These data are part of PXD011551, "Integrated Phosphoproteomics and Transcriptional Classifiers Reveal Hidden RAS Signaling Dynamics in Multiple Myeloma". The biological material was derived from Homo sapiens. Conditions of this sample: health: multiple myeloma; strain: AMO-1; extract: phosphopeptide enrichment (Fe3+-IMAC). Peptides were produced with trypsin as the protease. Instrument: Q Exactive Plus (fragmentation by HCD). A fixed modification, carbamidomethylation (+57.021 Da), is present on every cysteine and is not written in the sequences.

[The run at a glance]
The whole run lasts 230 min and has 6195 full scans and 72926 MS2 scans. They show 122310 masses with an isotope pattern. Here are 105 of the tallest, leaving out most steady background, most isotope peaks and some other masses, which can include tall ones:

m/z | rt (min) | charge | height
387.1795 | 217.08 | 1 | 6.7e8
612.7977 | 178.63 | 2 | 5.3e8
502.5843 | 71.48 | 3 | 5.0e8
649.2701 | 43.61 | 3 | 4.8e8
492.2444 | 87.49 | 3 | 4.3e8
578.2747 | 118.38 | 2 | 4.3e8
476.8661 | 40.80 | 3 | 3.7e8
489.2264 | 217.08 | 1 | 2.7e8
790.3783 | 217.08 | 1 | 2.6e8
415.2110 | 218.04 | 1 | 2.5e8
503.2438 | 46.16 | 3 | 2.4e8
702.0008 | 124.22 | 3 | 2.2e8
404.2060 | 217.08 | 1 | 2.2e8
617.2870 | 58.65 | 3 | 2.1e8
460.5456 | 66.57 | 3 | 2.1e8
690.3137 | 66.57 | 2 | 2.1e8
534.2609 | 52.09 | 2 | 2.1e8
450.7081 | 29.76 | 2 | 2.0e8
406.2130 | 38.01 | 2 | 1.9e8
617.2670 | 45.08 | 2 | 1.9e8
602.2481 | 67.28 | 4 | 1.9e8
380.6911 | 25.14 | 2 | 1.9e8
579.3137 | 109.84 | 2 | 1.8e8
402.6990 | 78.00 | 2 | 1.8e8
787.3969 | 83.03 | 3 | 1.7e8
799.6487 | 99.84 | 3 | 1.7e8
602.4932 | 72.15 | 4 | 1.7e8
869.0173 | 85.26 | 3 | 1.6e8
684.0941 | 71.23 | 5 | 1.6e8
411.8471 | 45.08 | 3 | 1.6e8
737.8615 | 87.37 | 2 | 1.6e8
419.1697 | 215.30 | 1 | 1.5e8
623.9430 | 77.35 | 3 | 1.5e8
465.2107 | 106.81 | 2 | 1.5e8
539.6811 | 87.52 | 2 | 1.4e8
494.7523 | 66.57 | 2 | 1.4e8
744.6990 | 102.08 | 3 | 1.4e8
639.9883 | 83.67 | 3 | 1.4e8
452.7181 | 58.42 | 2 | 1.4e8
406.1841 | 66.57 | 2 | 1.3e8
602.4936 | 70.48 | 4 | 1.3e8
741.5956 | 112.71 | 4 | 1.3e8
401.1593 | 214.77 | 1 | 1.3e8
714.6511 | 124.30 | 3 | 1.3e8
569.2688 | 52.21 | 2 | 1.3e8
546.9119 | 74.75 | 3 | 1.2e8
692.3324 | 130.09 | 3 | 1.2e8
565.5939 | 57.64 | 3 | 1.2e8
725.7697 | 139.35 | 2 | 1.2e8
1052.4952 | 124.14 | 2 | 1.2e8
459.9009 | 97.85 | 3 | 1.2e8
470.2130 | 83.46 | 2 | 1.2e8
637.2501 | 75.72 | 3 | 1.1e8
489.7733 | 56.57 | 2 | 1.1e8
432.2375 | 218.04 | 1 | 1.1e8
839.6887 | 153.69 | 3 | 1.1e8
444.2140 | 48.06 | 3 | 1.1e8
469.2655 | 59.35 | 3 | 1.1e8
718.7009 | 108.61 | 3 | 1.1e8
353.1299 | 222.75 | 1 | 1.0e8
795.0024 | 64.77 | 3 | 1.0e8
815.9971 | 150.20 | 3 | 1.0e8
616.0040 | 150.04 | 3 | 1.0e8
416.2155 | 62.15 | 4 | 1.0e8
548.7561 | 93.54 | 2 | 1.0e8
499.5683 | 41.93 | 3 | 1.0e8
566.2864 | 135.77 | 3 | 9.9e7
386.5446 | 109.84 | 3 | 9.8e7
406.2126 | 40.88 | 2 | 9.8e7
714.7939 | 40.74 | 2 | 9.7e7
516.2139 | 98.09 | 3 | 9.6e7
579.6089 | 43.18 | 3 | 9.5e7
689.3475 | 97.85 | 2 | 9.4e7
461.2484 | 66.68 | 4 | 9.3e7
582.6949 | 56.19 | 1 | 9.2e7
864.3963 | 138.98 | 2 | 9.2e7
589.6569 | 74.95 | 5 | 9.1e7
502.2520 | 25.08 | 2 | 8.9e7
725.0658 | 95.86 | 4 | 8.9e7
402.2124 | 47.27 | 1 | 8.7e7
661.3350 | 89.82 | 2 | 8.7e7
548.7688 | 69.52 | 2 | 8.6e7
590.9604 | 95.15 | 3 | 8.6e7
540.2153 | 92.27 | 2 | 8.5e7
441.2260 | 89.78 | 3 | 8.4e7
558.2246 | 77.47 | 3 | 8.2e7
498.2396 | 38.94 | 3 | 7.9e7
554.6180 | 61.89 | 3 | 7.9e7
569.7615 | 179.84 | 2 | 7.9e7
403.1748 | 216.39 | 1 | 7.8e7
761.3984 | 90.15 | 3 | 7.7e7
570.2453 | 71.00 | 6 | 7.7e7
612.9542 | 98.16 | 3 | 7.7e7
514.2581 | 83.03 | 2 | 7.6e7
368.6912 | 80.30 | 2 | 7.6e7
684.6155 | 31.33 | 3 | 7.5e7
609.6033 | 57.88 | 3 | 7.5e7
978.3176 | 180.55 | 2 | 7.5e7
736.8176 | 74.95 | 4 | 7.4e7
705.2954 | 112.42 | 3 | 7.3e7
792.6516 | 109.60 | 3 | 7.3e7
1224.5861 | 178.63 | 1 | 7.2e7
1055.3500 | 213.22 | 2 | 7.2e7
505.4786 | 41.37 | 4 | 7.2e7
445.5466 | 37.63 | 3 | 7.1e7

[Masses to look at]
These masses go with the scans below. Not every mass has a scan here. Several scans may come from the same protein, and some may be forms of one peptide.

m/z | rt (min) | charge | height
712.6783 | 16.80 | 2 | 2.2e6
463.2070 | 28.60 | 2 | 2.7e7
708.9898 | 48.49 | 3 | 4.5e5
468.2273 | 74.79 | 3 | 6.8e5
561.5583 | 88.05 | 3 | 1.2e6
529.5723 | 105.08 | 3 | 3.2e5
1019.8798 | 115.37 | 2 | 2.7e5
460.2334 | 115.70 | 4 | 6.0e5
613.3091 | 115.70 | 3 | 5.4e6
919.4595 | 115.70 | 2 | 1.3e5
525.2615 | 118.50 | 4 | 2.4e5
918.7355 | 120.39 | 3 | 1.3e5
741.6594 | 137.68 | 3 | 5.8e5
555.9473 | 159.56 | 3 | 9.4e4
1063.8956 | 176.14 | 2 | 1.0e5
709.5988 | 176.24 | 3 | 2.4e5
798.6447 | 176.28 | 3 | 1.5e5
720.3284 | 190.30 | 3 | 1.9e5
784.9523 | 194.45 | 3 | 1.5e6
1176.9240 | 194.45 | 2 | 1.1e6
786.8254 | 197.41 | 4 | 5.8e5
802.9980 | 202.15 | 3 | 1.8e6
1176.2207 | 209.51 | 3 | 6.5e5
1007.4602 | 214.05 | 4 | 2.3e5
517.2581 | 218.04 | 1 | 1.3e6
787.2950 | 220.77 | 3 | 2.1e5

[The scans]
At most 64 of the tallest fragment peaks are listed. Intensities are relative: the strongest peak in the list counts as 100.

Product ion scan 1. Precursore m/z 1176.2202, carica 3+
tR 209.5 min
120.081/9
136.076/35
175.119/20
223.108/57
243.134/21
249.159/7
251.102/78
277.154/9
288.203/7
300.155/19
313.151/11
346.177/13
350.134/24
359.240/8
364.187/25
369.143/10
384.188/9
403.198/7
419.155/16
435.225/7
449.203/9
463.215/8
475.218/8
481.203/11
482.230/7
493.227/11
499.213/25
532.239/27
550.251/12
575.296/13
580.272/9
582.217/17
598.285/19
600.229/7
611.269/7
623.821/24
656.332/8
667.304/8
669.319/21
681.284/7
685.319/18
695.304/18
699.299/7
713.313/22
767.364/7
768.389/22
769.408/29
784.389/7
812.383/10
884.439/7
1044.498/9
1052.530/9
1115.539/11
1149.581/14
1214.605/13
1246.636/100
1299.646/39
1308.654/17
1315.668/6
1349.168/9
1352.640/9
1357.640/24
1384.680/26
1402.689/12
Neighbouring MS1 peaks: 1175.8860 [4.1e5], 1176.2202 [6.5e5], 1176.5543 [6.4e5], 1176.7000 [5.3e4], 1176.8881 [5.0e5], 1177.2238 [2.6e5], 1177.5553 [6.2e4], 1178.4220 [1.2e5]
Fragment annotation: 120.081 F immonium; 136.076 Y immonium; 175.119 y1; 223.108 a2; 243.134 internal IE; 249.159 internal YI-CO; 251.102 b2; 277.154 internal YI; 288.203 y2; 300.155 internal IEG; 313.151 internal PSQ; 346.177 b3-H2O; 350.134 internal EGY; 359.240 y3; 364.187 b3; 384.188 internal PSQA; 449.203 internal EGYV; 463.215 internal YIEG; 475.218 b4-H2O; 493.227 b4; 499.213 internal PSQAD; 532.239 b5-H2O; 550.251 b5; 575.296 y10 2+; 598.285 internal PSQADV; 623.821 y11 2+; 656.332 y5; 685.319 a6; 695.304 b6-H2O; 713.313 b6; 769.408 y6; 784.389 a7; 812.383 b7; 884.439 y7; 1052.530 y9; 1149.581 y10; 1246.636 y11; 1308.654 y25-H3PO4 2+; 1315.668 y12-H3PO4; 1357.640 y25 2+; 1402.689 y13-H3PO4
Likeliest peptide: SYIEGYVPSQADVAVFEAVSS(ph)PPPADLCHALR via the M+1 peak 95%; SYIEGYVPSQADVAVFEAVS(ph)SPPPADLCHALR via the M+1 peak 5%
The site of the modification is ambiguous.
Source protein: Elongation factor 1-beta (EEF1B2, P24534)

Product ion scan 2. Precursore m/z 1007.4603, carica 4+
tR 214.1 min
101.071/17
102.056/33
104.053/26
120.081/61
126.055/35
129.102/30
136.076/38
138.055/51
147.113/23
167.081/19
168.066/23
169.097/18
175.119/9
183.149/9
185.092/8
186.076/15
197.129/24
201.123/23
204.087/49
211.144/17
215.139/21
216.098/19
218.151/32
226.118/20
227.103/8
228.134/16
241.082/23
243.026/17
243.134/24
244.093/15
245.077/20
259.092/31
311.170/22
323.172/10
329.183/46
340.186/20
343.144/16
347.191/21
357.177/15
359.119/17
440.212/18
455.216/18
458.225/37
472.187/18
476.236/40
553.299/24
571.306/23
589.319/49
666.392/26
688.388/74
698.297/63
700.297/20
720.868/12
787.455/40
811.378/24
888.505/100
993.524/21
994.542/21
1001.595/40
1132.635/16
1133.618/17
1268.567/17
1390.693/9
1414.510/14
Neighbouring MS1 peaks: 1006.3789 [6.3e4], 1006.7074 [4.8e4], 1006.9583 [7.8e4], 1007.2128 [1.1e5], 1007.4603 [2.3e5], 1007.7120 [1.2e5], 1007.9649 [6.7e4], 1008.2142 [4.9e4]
Fragment annotation: 101.071 Q immonium; 102.056 E immonium; 104.053 M immonium; 129.102 y1-H2O; 147.113 y1; 201.123 y2-NH3; 218.151 y2; 228.134 b2; 311.170 b3-H2O; 329.183 b3; 340.186 internal LEP; 343.144 internal PMN; 347.191 y3; 357.177 internal QDL; 359.119 internal DQD; 455.216 internal PLED; 458.225 y4-H2O; 472.187 internal PMNE; 476.236 y4; 553.299 b5-H2O; 571.306 b5; 589.319 y5; 688.388 y6; 698.297 internal PLEDQD; 700.297 internal PMNELD; 787.455 y7; 888.505 y8; 1001.595 y9; 1132.635 y10; 1390.693 y12
Likeliest peptide: LNTLEPLEDQDLPMNELDES(ph)EEEEMITVVLEEAK via the M+2 peak 75%; LNT(ph)LEPLEDQDLPMNELDESEEEEMITVVLEEAK via the M+2 peak 5%
The site of the modification is ambiguous.
Source protein: Protein LTV1 homolog (LTV1, Q96GA3)

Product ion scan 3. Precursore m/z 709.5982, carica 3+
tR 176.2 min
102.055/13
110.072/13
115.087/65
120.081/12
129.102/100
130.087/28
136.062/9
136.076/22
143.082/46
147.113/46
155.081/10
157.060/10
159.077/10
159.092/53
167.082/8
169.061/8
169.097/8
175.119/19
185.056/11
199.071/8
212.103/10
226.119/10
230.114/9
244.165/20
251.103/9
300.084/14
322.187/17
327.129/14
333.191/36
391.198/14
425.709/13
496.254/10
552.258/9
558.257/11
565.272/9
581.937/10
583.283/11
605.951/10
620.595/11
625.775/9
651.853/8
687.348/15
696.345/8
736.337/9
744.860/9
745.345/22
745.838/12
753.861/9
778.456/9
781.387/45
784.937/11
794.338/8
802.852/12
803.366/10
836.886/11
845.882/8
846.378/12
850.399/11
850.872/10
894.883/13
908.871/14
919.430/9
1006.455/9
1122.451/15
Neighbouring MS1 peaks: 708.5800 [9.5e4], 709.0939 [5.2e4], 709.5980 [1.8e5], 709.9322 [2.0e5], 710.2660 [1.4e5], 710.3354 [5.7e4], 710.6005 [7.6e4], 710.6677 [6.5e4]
Fragment annotation: 115.087 a2; 129.102 y1-H2O; 130.087 y1-NH3; 136.076 Y immonium; 143.082 b2; 147.113 y1; 159.092 W immonium; 212.103 b3-H3PO4; 251.103 internal SY; 327.129 b4-H3PO4; 333.191 y2; 391.198 y6 2+; 425.709 y7-H3PO4 2+; 496.254 y3; 565.272 y4-H2O; 583.283 y4; 625.775 y10 2+; 745.345 y13-H3PO4 2+; 781.387 y6; 802.852 y14-H3PO4 2+; 1122.451 y9
Likeliest peptide: AAS(ph)DDGS(ph)LKSSS(ph)PTSYWK 90%
Source protein: Unconventional myosin-XVIIIa (MYO18A, Q92614)

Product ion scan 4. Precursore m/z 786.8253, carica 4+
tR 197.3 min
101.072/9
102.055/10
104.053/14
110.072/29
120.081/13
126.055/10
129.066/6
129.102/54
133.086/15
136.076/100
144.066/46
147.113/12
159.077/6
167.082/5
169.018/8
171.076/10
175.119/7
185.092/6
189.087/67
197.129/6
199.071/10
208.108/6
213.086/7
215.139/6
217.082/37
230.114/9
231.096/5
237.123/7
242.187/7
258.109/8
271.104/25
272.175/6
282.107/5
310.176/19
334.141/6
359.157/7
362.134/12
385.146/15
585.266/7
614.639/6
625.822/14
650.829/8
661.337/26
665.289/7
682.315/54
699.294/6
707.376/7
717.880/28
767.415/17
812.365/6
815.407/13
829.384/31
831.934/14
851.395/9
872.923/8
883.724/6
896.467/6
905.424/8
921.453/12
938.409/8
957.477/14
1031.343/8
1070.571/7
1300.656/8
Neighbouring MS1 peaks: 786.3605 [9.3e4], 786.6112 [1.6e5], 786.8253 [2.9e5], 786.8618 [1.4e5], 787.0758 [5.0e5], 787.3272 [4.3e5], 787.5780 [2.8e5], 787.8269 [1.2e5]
Fragment annotation: 102.055 E immonium; 110.072 H immonium; 120.081 F immonium; 136.076 Y immonium; 167.082 internal PS-H2O; 185.092 internal PS; 189.087 a2; 197.129 internal IT-H2O; 199.071 b2-H2O; 213.086 internal PD; 215.139 internal IT; 217.082 b2; 231.096 internal TE; 242.187 internal LK; 271.104 y2; 362.134 b3-H2O; 385.146 y3; 585.266 y5; 614.639 y16 3+; 650.829 y11 2+; 665.289 y6-NH3; 682.315 y6; 707.376 y12 2+; 812.365 y7-NH3; 815.407 y14 2+; 829.384 y7; 872.923 y15 2+; 921.453 y16 2+; 957.477 y8; 1031.343 b9-H2O; 1070.571 y9; 1300.656 y11
Likeliest peptide: DTYSDRS(ph)GSSS(ph)PDSEITELKFPSINHD 25%; DTYSDRS(ph)GS(ph)SSPDSEITELKFPSINHD 15%; DTYSDRSGS(ph)SS(ph)PDSEITELKFPSINHD 10%; DTYS(ph)DRSGSSS(ph)PDSEITELKFPSINHD 10%
The site of the modification is ambiguous.
Source protein: CTP synthase 1 (CTPS1, P17812), if the peptide is right

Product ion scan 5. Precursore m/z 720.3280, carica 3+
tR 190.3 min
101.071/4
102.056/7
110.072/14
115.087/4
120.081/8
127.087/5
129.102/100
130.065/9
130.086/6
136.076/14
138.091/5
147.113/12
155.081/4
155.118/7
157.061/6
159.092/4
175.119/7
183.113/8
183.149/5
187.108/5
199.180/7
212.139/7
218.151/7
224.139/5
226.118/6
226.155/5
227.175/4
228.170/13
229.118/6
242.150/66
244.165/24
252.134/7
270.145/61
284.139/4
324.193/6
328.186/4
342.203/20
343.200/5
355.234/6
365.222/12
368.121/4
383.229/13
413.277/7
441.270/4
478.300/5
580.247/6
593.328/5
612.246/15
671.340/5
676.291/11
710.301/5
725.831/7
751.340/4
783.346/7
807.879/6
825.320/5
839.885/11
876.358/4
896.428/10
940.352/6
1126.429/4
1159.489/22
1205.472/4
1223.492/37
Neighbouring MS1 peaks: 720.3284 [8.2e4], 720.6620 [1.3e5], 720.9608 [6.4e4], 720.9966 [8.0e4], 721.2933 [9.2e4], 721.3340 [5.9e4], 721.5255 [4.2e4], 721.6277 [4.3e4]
Fragment annotation: 102.056 E immonium; 129.102 y1-H2O; 130.086 y1-NH3; 147.113 y1; 157.061 b2-H3PO4; 159.092 W immonium; 218.151 y2; 270.145 b3-H3PO4; 328.186 internal LDV; 342.203 internal LLD; 343.200 internal DVK; 368.121 b3; 383.229 b4-H3PO4; 441.270 internal LLDV; 580.247 y10-CH4SO 2+; 612.246 y10 2+; 676.291 y11 2+; 710.301 y6; 725.831 y12 2+; 751.340 y13-CH4SO 2+; 783.346 y13 2+; 825.320 y7; 839.885 y14 2+; 876.358 y8-CH4SO; 896.428 y15 2+; 940.352 y8; 1126.429 y9; 1159.489 y10-CH4SO; 1205.472 y10-H2O; 1223.492 y10
Likeliest peptide: SS(ph)ILLDVKPWDDETDM(ox)AK 65%; S(ph)SILLDVKPWDDETDM(ox)AK 35%
The site of the modification is ambiguous.
Source protein: Elongation factor 1-beta (EEF1B2, P24534)

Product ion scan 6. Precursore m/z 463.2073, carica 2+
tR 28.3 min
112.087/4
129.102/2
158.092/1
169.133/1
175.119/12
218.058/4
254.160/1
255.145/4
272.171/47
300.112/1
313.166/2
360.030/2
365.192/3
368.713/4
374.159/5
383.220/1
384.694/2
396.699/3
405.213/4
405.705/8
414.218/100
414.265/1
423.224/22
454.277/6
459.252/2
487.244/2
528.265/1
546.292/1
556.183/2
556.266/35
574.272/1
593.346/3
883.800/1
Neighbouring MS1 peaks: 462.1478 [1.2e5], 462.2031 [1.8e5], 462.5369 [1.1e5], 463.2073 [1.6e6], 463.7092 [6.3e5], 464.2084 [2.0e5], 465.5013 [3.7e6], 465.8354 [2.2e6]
Fragment annotation: 112.087 R-NH3 immonium; 158.092 y1-NH3; 175.119 y1; 218.058 b2; 254.160 y2-H2O; 255.145 y2-NH3; 272.171 y2; 374.159 b3; 414.218 parent-H3PO4 2+; 454.277 y4-H3PO4; 459.252 a4; 487.244 b4; 556.266 b5-H3PO4
Likeliest peptide: GCRLS(ph)PR 99%
Source protein: CTP synthase 1 (CTPS1, P17812)

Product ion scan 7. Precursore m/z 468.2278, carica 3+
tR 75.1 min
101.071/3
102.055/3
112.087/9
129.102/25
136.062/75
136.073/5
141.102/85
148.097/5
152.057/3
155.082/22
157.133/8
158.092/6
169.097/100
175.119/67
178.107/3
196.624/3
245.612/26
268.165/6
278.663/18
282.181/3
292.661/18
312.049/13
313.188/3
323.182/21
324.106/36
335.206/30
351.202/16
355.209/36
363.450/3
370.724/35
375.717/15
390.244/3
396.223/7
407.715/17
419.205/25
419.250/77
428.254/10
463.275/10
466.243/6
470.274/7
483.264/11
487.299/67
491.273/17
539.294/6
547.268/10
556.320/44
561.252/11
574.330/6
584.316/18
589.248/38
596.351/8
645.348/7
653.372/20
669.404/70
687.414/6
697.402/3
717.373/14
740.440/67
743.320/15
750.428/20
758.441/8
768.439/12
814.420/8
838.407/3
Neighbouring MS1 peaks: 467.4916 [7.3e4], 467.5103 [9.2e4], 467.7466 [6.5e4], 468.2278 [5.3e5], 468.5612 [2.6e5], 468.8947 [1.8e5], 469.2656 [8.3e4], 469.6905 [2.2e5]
Fragment annotation: 101.071 Q immonium; 112.087 R-NH3 immonium; 158.092 y1-NH3; 175.119 y1; 268.165 internal PGL; 323.182 b3-H3PO4; 324.106 b2; 355.209 y3-CH4SO; 375.717 y7-CH4SO 2+; 396.223 internal PGLQ; 407.715 y7 2+; 419.205 y3; 483.264 y4-CH4SO; 491.273 b5-H3PO4; 547.268 y4; 561.252 a5; 589.248 b5; 596.351 y5-CH4SO; 645.348 b7-H3PO4; 653.372 y6-CH4SO; 717.373 y6; 743.320 b7; 750.428 y7-CH4SO; 758.441 b8-H3PO4; 814.420 y7; 838.407 b8-H2O
Likeliest peptide: RS(ph)PPAPGLQPM(ox)R 99%
Source protein: Fos-related antigen 2 (FOSL2, P15408)

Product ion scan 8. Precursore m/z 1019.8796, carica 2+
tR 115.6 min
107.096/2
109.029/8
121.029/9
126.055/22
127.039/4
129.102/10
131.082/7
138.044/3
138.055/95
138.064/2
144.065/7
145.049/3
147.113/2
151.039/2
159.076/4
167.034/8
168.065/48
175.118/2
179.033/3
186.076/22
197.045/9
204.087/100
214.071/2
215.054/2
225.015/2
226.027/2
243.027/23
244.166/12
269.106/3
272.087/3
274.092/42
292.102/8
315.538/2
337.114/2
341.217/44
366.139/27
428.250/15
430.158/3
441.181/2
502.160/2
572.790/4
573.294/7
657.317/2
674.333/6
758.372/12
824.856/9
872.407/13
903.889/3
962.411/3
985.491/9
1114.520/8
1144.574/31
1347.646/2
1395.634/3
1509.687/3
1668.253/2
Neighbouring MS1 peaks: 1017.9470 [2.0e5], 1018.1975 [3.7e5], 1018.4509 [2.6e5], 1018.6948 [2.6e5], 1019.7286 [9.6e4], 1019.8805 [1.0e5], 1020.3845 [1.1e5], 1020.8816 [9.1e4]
Fragment annotation: 129.102 y1-H2O; 131.082 a2; 147.113 y1; 159.076 b2; 244.166 y2; 341.217 y3; 428.250 y4; 430.158 b5-H3PO4; 758.372 y7; 872.407 y8; 985.491 y9
Likeliest peptide: SASS(ph)DTS(ph)EELNSQDSPPK 25%; SAS(ph)SDTS(ph)EELNSQDSPPK 20%; SAS(ph)SDT(ph)SEELNSQDSPPK 15%; SASS(ph)DT(ph)SEELNSQDSPPK 15%
The site of the modification is ambiguous.
Source protein: Na(+)/H(+) exchange regulatory cofactor NHE-RF1 (NHERF1, O14745), if the peptide is right

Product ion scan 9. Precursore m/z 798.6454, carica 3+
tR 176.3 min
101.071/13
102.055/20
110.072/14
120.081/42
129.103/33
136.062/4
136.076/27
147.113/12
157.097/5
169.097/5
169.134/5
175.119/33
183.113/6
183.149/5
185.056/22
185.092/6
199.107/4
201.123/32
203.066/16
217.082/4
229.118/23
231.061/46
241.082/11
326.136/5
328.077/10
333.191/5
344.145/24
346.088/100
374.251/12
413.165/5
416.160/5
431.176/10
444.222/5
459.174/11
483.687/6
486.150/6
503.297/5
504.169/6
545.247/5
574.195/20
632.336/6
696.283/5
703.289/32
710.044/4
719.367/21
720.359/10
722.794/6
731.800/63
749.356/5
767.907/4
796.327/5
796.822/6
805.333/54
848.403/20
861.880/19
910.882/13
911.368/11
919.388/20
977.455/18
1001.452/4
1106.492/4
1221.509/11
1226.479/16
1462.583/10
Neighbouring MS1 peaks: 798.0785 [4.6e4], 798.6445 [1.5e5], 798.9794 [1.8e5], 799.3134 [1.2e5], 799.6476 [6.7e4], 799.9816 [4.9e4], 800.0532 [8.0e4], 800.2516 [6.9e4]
Fragment annotation: 102.055 E immonium; 120.081 F immonium; 175.119 y1; 201.123 internal DI-CO; 203.066 a2; 217.082 internal ES; 229.118 internal DI; 231.061 b2; 328.077 b3-H2O; 344.145 internal DDI; 346.088 b3; 374.251 y3; 431.176 a4; 459.174 b4; 503.297 y4; 545.247 y9-NH3 2+; 574.195 b5; 632.336 y5; 703.289 y12-H3PO4 2+; 719.367 y6; 731.800 y13-H3PO4 2+; 805.333 y14-H3PO4 2+; 848.403 y7; 861.880 y15-H3PO4 2+; 919.388 y16-H3PO4 2+; 977.455 y8; 1106.492 y9; 1221.509 y10; 1462.583 y13-H3PO4
Likeliest peptide: DDDIDLFGS(ph)DDEEESEEAKR 99%
Source protein: Elongation factor 1-beta (EEF1B2, P24534)

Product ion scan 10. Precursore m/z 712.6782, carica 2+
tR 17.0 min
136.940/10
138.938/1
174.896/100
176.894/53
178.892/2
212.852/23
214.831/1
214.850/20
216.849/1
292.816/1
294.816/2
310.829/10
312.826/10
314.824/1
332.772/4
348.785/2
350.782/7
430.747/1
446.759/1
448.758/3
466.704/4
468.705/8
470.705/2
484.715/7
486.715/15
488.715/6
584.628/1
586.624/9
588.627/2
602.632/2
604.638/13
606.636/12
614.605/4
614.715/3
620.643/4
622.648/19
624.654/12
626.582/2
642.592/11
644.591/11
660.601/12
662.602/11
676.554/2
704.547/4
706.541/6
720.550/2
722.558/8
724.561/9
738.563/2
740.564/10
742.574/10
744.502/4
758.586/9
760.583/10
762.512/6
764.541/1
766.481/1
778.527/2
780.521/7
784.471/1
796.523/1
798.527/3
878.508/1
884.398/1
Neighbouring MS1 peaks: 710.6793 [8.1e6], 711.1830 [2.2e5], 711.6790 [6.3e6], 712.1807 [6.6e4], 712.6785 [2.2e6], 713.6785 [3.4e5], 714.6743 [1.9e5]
Fragment annotation: no ion series assigned
Likeliest peptide: no confident match

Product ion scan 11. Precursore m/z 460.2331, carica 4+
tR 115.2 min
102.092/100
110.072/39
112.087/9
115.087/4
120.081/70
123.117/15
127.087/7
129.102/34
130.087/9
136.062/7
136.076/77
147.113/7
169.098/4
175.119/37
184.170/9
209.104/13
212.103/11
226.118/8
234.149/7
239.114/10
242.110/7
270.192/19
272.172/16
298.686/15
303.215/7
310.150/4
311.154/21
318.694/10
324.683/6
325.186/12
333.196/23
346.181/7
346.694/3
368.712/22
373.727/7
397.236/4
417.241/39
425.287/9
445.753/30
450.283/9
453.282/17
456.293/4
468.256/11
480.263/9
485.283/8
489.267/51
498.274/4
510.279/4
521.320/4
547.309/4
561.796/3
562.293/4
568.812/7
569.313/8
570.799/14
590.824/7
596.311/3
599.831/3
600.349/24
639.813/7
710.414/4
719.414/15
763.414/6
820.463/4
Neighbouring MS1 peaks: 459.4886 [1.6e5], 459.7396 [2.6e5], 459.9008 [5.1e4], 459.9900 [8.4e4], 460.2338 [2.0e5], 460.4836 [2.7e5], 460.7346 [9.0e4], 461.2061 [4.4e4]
Fragment annotation: 112.087 R-NH3 immonium; 120.081 F immonium; 136.076 Y immonium; 169.098 internal PA; 175.119 y1; 212.103 internal PN; 226.118 internal GPA; 272.172 y2; 298.686 y5 2+; 311.154 y8 3+; 325.186 internal PNI; 333.196 y6-H3PO4 2+; 368.712 y7-H3PO4 2+; 417.241 y8-H3PO4 2+; 425.287 a4; 445.753 y9-H3PO4 2+; 453.282 b4; 489.267 y10-H3PO4 2+; 570.799 y11-H3PO4 2+; 600.349 b5; 763.414 b6
Likeliest peptide: KPNIFYSGPAS(ph)PARPR 99%
Source protein: ATPase family AAA domain-containing protein 2 (ATAD2, Q6PL18)

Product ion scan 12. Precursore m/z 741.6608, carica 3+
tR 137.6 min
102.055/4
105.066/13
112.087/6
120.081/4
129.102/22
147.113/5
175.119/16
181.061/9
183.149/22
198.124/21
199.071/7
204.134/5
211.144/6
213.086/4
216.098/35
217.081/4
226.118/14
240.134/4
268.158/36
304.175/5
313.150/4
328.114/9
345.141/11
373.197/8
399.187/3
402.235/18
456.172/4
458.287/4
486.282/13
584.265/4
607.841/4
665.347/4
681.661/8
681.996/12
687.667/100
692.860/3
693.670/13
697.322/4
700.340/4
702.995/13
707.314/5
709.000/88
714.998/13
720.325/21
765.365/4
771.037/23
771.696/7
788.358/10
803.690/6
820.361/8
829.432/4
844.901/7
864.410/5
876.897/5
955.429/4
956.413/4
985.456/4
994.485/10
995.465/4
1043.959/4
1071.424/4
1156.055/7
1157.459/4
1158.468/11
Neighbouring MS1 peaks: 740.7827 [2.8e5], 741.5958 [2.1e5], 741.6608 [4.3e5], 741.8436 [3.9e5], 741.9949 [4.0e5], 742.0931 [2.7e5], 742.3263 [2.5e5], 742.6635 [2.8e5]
Fragment annotation: 102.055 E immonium; 112.087 R-NH3 immonium; 120.081 F immonium; 175.119 y1; 216.098 internal GGT; 268.158 y4 2+; 304.175 b2; 345.141 internal GGTE; 373.197 b3-H3PO4; 399.187 y6 2+; 486.282 b4-H3PO4; 584.265 b4; 707.314 y13 2+; 709.000 parent-H3PO4 3+; 720.325 parent-CH4SO 3+; 788.358 y15-CH4SO 2+; 820.361 y15 2+; 844.901 y16-CH4SO 2+; 876.897 y16 2+
Likeliest peptide: RFS(ph)IPESGQGGTEM(ox)DGFRR 90%
Source protein: Receptor-interacting serine/threonine-protein kinase 3 (RIPK3, Q9Y572)

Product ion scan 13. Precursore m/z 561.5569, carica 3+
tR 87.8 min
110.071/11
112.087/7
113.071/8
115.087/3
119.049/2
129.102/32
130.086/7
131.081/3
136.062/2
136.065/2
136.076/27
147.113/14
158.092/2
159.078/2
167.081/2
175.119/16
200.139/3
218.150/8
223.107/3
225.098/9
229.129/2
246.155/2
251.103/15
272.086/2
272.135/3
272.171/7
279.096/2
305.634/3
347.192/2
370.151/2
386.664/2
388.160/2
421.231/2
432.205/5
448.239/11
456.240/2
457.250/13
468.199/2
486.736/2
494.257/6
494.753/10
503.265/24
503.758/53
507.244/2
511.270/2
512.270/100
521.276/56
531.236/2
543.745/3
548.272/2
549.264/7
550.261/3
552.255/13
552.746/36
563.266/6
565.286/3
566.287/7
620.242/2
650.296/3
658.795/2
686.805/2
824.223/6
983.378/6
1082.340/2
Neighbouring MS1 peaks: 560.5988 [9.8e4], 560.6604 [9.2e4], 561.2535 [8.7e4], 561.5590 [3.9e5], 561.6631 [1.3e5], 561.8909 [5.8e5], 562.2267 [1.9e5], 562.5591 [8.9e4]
Fragment annotation: 110.071 H immonium; 129.102 y1-H2O; 130.086 y1-NH3; 136.076 Y immonium; 147.113 y1; 200.139 y2-H2O; 218.150 y2; 223.107 a2; 251.103 b2; 347.192 y3; 370.151 b3-H2O; 388.160 b3; 448.239 y4; 468.199 b8-H3PO4 2+; 563.266 y5; 620.242 b5-H2O; 650.296 y6
Likeliest peptide: YSHSYLS(ph)DSDTEAK 80%; YSHS(ph)YLSDSDTEAK 15%
The site of the modification is ambiguous.
Source protein: Unconventional myosin-XVIIIa (MYO18A, Q92614)

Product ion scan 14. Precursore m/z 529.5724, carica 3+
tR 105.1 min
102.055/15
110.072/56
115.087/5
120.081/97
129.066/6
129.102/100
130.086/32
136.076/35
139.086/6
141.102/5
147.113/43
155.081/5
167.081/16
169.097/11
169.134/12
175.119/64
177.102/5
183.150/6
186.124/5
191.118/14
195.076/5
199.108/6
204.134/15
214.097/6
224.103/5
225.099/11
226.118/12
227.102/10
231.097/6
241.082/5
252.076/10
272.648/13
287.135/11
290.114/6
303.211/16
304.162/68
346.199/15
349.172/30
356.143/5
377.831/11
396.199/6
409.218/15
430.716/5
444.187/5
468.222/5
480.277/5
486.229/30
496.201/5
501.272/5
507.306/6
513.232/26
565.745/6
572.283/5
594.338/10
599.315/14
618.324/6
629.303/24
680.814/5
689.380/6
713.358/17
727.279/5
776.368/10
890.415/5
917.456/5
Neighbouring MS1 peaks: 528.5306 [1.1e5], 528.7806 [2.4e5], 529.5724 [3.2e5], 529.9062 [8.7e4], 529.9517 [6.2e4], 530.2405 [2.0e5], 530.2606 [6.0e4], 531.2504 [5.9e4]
Fragment annotation: 110.072 H immonium; 120.081 F immonium; 129.102 y1-H2O; 130.086 y1-NH3; 136.076 Y immonium; 147.113 y1; 155.081 internal GP; 169.097 b2-NH3; 186.124 b2; 225.099 internal HS; 349.172 y3; 409.218 b5-H3PO4; 430.716 y7 2+; 468.222 y4-H2O; 486.229 y4; 572.283 b6-H3PO4; 599.315 y5; 629.303 b7-H3PO4; 680.814 y13-H3PO4 2+; 713.358 y6; 727.279 b7; 776.368 b8-H3PO4; 890.415 b9-H3PO4; 917.456 y8
Likeliest peptide: KGPS(ph)GYGFNLHSDK 99%
Source protein: Na(+)/H(+) exchange regulatory cofactor NHE-RF1 (NHERF1, O14745)

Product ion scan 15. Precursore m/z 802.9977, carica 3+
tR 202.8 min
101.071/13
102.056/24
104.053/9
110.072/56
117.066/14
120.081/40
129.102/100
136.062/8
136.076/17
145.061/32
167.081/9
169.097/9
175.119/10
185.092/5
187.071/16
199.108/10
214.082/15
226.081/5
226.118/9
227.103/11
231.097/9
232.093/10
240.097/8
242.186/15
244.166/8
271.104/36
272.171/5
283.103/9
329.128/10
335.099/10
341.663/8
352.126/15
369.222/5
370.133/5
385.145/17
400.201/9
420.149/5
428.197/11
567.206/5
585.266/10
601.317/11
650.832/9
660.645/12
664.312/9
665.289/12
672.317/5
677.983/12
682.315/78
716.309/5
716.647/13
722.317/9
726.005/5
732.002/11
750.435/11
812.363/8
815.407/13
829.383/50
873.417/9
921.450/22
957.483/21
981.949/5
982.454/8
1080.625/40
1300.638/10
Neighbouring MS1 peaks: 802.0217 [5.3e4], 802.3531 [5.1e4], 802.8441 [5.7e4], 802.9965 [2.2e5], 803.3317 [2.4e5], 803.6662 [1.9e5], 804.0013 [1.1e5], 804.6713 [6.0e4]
Fragment annotation: 102.056 E immonium; 110.072 H immonium; 117.066 a2; 120.081 F immonium; 145.061 b2; 167.081 internal PS-H2O; 185.092 internal PS; 214.082 b3-H2O; 231.097 internal TE; 232.093 b3; 242.186 internal LK; 271.104 y2; 341.663 y6 2+; 385.145 y3; 585.266 y5; 650.832 y11 2+; 664.312 y6-H2O; 665.289 y6-NH3; 682.315 y6; 812.363 y7-NH3; 815.407 y14 2+; 829.383 y7; 921.450 y16 2+; 957.483 y8; 1300.638 y11
Likeliest peptide: SGSS(ph)S(ph)PDSEITELKFPSINHD 55%; SGS(ph)SS(ph)PDSEITELKFPSINHD 35%; SGS(ph)S(ph)SPDSEITELKFPSINHD 5%
The site of the modification is ambiguous.
Source protein: CTP synthase 1 (CTPS1, P17812)

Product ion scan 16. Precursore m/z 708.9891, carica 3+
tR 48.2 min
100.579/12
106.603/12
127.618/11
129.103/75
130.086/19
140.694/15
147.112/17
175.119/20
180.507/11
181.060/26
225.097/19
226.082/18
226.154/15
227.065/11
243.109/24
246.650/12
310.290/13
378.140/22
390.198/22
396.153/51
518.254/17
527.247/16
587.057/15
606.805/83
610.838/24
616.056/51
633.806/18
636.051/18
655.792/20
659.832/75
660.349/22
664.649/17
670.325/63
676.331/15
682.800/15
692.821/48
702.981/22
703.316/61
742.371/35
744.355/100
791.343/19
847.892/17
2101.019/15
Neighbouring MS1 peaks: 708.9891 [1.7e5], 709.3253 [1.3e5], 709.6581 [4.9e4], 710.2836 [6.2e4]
Fragment annotation: 129.103 y1-H2O; 130.086 y1-NH3; 147.112 y1; 225.097 b2-H2O; 226.082 b2-NH3; 243.109 b2; 390.198 y3; 518.254 y4; 527.247 b5-NH3; 606.805 y10-H3PO4 2+; 633.806 b11 2+; 655.792 y10 2+; 676.331 parent-H3PO4 3+; 682.800 b12-NH3 2+; 692.821 y12-H3PO4 2+; 702.981 parent-H2O 3+; 703.316 parent-NH3 3+; 742.371 y13-H3PO4 2+; 744.355 y6; 791.343 y13 2+; 847.892 y14 2+
Likeliest peptide: QNSTLVGDKRS(ph)DPEQNEK 99%
Source protein: ATPase family AAA domain-containing protein 2 (ATAD2, Q6PL18)

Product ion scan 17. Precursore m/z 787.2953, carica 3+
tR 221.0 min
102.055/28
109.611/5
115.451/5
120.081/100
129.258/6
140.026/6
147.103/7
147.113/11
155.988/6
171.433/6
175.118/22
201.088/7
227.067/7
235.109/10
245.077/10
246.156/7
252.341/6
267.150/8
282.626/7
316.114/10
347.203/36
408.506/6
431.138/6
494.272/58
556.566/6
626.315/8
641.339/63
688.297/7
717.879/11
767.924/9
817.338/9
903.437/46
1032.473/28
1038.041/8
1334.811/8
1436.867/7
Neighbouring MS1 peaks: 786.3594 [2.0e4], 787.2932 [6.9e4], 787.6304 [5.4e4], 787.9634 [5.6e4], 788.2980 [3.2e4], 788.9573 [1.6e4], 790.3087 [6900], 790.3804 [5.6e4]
Fragment annotation: 102.055 a1; 120.081 F immonium; 175.118 y1; 201.088 internal AE; 227.067 internal ED-H2O; 245.077 internal ED; 246.156 y2; 316.114 internal EDA; 347.203 y3; 431.138 internal DAED; 494.272 y4; 641.339 y5; 903.437 y7; 1032.473 y8
Likeliest peptide: (ac)-SSGYS(ph)S(ph)LEEDAEDFFFTAR 20%; (ac)-S(ph)SGYS(ph)SLEEDAEDFFFTAR 10%; (ac)-SS(ph)GYS(ph)SLEEDAEDFFFTAR 10%; (ac)-SS(ph)GYSS(ph)LEEDAEDFFFTAR 10%
The site of the modification is ambiguous.
Source protein: Ras association domain-containing protein 3 (RASSF3, Q86WH2), if the peptide is right

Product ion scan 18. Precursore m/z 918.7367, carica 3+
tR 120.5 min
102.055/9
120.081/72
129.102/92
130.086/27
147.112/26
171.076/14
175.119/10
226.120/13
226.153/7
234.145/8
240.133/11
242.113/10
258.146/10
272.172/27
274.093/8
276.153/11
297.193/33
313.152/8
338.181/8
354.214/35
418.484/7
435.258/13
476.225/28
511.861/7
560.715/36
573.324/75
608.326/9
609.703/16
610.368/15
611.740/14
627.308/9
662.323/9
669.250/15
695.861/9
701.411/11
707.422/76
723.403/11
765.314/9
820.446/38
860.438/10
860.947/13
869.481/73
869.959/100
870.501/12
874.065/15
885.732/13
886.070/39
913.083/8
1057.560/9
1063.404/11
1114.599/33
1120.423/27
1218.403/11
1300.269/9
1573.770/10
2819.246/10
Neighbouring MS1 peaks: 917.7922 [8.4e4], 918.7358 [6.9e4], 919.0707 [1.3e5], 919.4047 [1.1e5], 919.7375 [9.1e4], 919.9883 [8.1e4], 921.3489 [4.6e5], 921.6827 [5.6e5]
Fragment annotation: 102.055 E immonium; 120.081 F immonium; 129.102 y1-H2O; 130.086 y1-NH3; 147.112 y1; 258.146 y2-H2O; 276.153 y2; 297.193 internal PAK; 435.258 y8 2+; 476.225 b4; 560.715 b11-H3PO4 2+; 573.324 y5; 608.326 y12 2+; 609.703 b11 2+; 701.411 y6; 765.314 b7; 886.070 parent-H3PO4 3+; 1063.404 b10-H3PO4; 1114.599 y11; 1120.423 b11-H3PO4; 1218.403 b11
Likeliest peptide: RFGDSSDS(ph)DNGFSSTGSTPAKPTVEK 80%
Source protein: m7GpppN-mRNA hydrolase (DCP2, Q8IU60), if the peptide is right

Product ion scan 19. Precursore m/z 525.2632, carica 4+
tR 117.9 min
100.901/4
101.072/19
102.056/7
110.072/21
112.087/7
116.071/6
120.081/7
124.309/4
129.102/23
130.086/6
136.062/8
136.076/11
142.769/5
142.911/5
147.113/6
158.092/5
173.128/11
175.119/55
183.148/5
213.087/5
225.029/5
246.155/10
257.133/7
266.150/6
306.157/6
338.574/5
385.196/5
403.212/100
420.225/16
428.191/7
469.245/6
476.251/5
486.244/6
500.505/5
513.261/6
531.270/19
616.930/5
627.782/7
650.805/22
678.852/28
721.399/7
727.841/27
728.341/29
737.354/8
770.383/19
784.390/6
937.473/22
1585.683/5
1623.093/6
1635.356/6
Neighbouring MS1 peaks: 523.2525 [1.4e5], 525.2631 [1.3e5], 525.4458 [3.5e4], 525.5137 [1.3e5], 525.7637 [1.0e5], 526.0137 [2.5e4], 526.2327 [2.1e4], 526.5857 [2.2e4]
Fragment annotation: 101.072 Q immonium; 102.056 E immonium; 112.087 R-NH3 immonium; 158.092 y1-NH3; 175.119 y1; 266.150 internal PPA; 306.157 y2; 403.212 y3; 420.225 internal PPAPG; 469.245 b8-H3PO4 2+; 513.261 y4-H2O; 531.270 y4; 650.805 b11 2+; 678.852 b13-H3PO4 2+; 727.841 b13 2+; 728.341 b13 2+ isotope; 784.390 b14 2+
Likeliest peptide: IS(ph)PEERRSPPAPGLQPMR 70%; ISPEERRS(ph)PPAPGLQPMR 20%
The site of the modification is ambiguous.
Source protein: Fos-related antigen 2 (FOSL2, P15408)

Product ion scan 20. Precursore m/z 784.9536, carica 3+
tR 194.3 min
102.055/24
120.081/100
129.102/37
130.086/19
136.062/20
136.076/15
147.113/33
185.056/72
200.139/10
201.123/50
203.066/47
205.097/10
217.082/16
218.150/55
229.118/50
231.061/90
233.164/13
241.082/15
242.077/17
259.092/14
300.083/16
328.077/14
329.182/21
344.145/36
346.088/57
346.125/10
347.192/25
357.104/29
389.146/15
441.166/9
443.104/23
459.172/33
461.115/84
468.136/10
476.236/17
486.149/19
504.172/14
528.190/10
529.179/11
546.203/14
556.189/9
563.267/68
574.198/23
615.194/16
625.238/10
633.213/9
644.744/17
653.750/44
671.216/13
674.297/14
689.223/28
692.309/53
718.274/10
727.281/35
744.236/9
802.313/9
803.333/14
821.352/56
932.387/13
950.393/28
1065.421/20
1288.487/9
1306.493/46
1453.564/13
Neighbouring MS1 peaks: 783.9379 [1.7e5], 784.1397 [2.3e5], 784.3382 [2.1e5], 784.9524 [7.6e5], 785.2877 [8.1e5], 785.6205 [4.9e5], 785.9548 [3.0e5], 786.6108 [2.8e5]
Fragment annotation: 102.055 E immonium; 120.081 F immonium; 129.102 y1-H2O; 130.086 y1-NH3; 147.113 y1; 200.139 y2-H2O; 201.123 y2-NH3; 203.066 a2; 205.097 internal FG; 217.082 internal ES; 218.150 y2; 229.118 internal DI; 231.061 b2; 241.082 internal EE-H2O; 259.092 internal EE; 328.077 b3-H2O; 329.182 y3-H2O; 344.145 internal DDI; 346.088 b3; 346.125 internal EES; 347.192 y3; 443.104 b4-H2O; 459.172 internal DDDI; 461.115 b4; 476.236 y4; 546.203 a5; 556.189 b5-H2O; 563.267 y5; 574.198 b5; 625.238 y11-H3PO4 2+; 653.750 y12-H3PO4 2+; 671.216 b6-H2O; 674.297 y6-H2O; 689.223 b6; 692.309 y6; 727.281 y13-H3PO4 2+; 802.313 b7; 821.352 y7; 932.387 y8-H2O; 950.393 y8; 1065.421 y9; 1306.493 y12-H3PO4; 1453.564 y13-H3PO4
Likeliest peptide: DDDDIDLFGS(ph)DDEEESEEAK 99%
Source protein: Elongation factor 1-beta (EEF1B2, P24534)

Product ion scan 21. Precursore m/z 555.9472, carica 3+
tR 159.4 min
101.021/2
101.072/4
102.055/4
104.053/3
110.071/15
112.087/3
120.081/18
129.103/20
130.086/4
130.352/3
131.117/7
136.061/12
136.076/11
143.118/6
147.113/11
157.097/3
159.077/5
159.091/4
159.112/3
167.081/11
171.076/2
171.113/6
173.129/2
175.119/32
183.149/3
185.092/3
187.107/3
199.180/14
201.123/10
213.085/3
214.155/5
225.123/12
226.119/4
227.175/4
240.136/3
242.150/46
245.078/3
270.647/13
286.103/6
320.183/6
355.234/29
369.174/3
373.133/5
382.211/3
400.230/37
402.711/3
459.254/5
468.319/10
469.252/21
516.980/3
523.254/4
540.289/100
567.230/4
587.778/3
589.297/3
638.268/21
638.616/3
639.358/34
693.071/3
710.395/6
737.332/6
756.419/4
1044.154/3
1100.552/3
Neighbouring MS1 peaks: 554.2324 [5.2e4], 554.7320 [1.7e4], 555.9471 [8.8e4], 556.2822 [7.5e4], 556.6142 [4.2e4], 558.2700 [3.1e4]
Fragment annotation: 101.072 Q immonium; 112.087 R-NH3 immonium; 143.118 internal AV-CO; 159.077 internal SA; 171.113 internal AV; 173.129 internal IS-CO; 175.119 y1; 199.180 internal II-CO; 201.123 internal IS; 214.155 a2; 225.123 b2-NH3; 226.119 internal PQ; 227.175 internal II; 242.150 b2; 270.647 y5-H3PO4 2+; 320.183 y6-H3PO4 2+; 355.234 b3; 369.174 y6 2+; 400.230 y3; 468.319 b4; 469.252 y4-H3PO4; 540.289 y5-H3PO4; 567.230 y4; 638.268 y5; 639.358 y6-H3PO4; 710.395 y7-H3PO4; 737.332 y6
Likeliest peptide: IQIISTDSAVAS(ph)PQR 99%
Source protein: Nuclear receptor subfamily 2 group C member 2 (NR2C2, P49116)

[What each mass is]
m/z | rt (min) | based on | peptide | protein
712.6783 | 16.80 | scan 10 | unknown | -
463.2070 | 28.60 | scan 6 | GCRLS(ph)PR | CTPS1
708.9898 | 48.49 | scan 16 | QNSTLVGDKRS(ph)DPEQNEK | ATAD2
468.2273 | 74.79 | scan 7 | RS(ph)PPAPGLQPM(ox)R | FOSL2
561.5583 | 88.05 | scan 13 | YSHSYLS(ph)DSDTEAK (site uncertain) | MYO18A
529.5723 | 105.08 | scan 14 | KGPS(ph)GYGFNLHSDK | NHERF1
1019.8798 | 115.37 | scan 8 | SASS(ph)DTS(ph)EELNSQDSPPK (only a guess) | NHERF1, if the peptide is right
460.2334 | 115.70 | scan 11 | KPNIFYSGPAS(ph)PARPR | ATAD2
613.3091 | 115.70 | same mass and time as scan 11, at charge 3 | KPNIFYSGPAS(ph)PARPR | ATAD2
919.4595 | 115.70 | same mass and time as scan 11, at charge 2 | KPNIFYSGPAS(ph)PARPR | ATAD2
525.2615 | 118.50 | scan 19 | IS(ph)PEERRSPPAPGLQPMR (site uncertain) | FOSL2
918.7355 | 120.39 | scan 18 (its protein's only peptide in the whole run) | RFGDSSDS(ph)DNGFSSTGSTPAKPTVEK (uncertain) | DCP2, if the peptide is right (rests on one peptide)
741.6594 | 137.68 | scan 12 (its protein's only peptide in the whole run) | RFS(ph)IPESGQGGTEM(ox)DGFRR | RIPK3 (rests on one peptide)
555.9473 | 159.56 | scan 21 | IQIISTDSAVAS(ph)PQR | NR2C2
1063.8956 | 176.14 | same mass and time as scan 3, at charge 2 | AAS(ph)DDGS(ph)LKSSS(ph)PTSYWK | MYO18A
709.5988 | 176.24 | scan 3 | AAS(ph)DDGS(ph)LKSSS(ph)PTSYWK | MYO18A
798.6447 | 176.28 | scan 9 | DDDIDLFGS(ph)DDEEESEEAKR | EEF1B2
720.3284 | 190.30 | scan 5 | SS(ph)ILLDVKPWDDETDM(ox)AK (site uncertain) | EEF1B2
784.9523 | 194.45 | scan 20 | DDDDIDLFGS(ph)DDEEESEEAK | EEF1B2
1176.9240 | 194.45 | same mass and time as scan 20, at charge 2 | DDDDIDLFGS(ph)DDEEESEEAK | EEF1B2
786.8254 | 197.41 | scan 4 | DTYSDRS(ph)GSSS(ph)PDSEITELKFPSINHD (only a guess) | CTPS1, if the peptide is right
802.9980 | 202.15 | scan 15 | SGSS(ph)S(ph)PDSEITELKFPSINHD (site uncertain) | CTPS1
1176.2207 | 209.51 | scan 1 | SYIEGYVPSQADVAVFEAVSS(ph)PPPADLCHALR via the M+1 peak (site uncertain) | EEF1B2
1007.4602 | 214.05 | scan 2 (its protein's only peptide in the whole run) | LNTLEPLEDQDLPMNELDES(ph)EEEEMITVVLEEAK via the M+2 peak (site uncertain) | LTV1 (rests on one peptide)
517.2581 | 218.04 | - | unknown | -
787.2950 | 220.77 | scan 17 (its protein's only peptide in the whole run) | (ac)-SSGYS(ph)S(ph)LEEDAEDFFFTAR (only a guess) | RASSF3, if the peptide is right (rests on one peptide)

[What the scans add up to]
- Scans 1, 5, 9 and 20: 4 peptides of Elongation factor 1-beta (EEF1B2, P24534). These scans cover residues 23-54, 97-117 and 140-157 of its 225 residues.
- Scans 3 and 13: 2 peptides of Unconventional myosin-XVIIIa (MYO18A, Q92614). These scans cover residues 1996-2013 and 2035-2048 of its 2054 residues.
- Scans 6 and 15: 2 peptides of CTP synthase 1 (CTPS1, P17812). These scans cover residues 558-564 and 571-591 of its 591 residues. Scan 4 may belong here too.
- Scans 7 and 19: 2 peptides of Fos-related antigen 2 (FOSL2, P15408). These scans cover residues 193-210 of its 326 residues.
- Scans 11 and 16: 2 peptides of ATPase family AAA domain-containing protein 2 (ATAD2, Q6PL18). These scans cover residues 317-332 and 1129-1146 of its 1390 residues.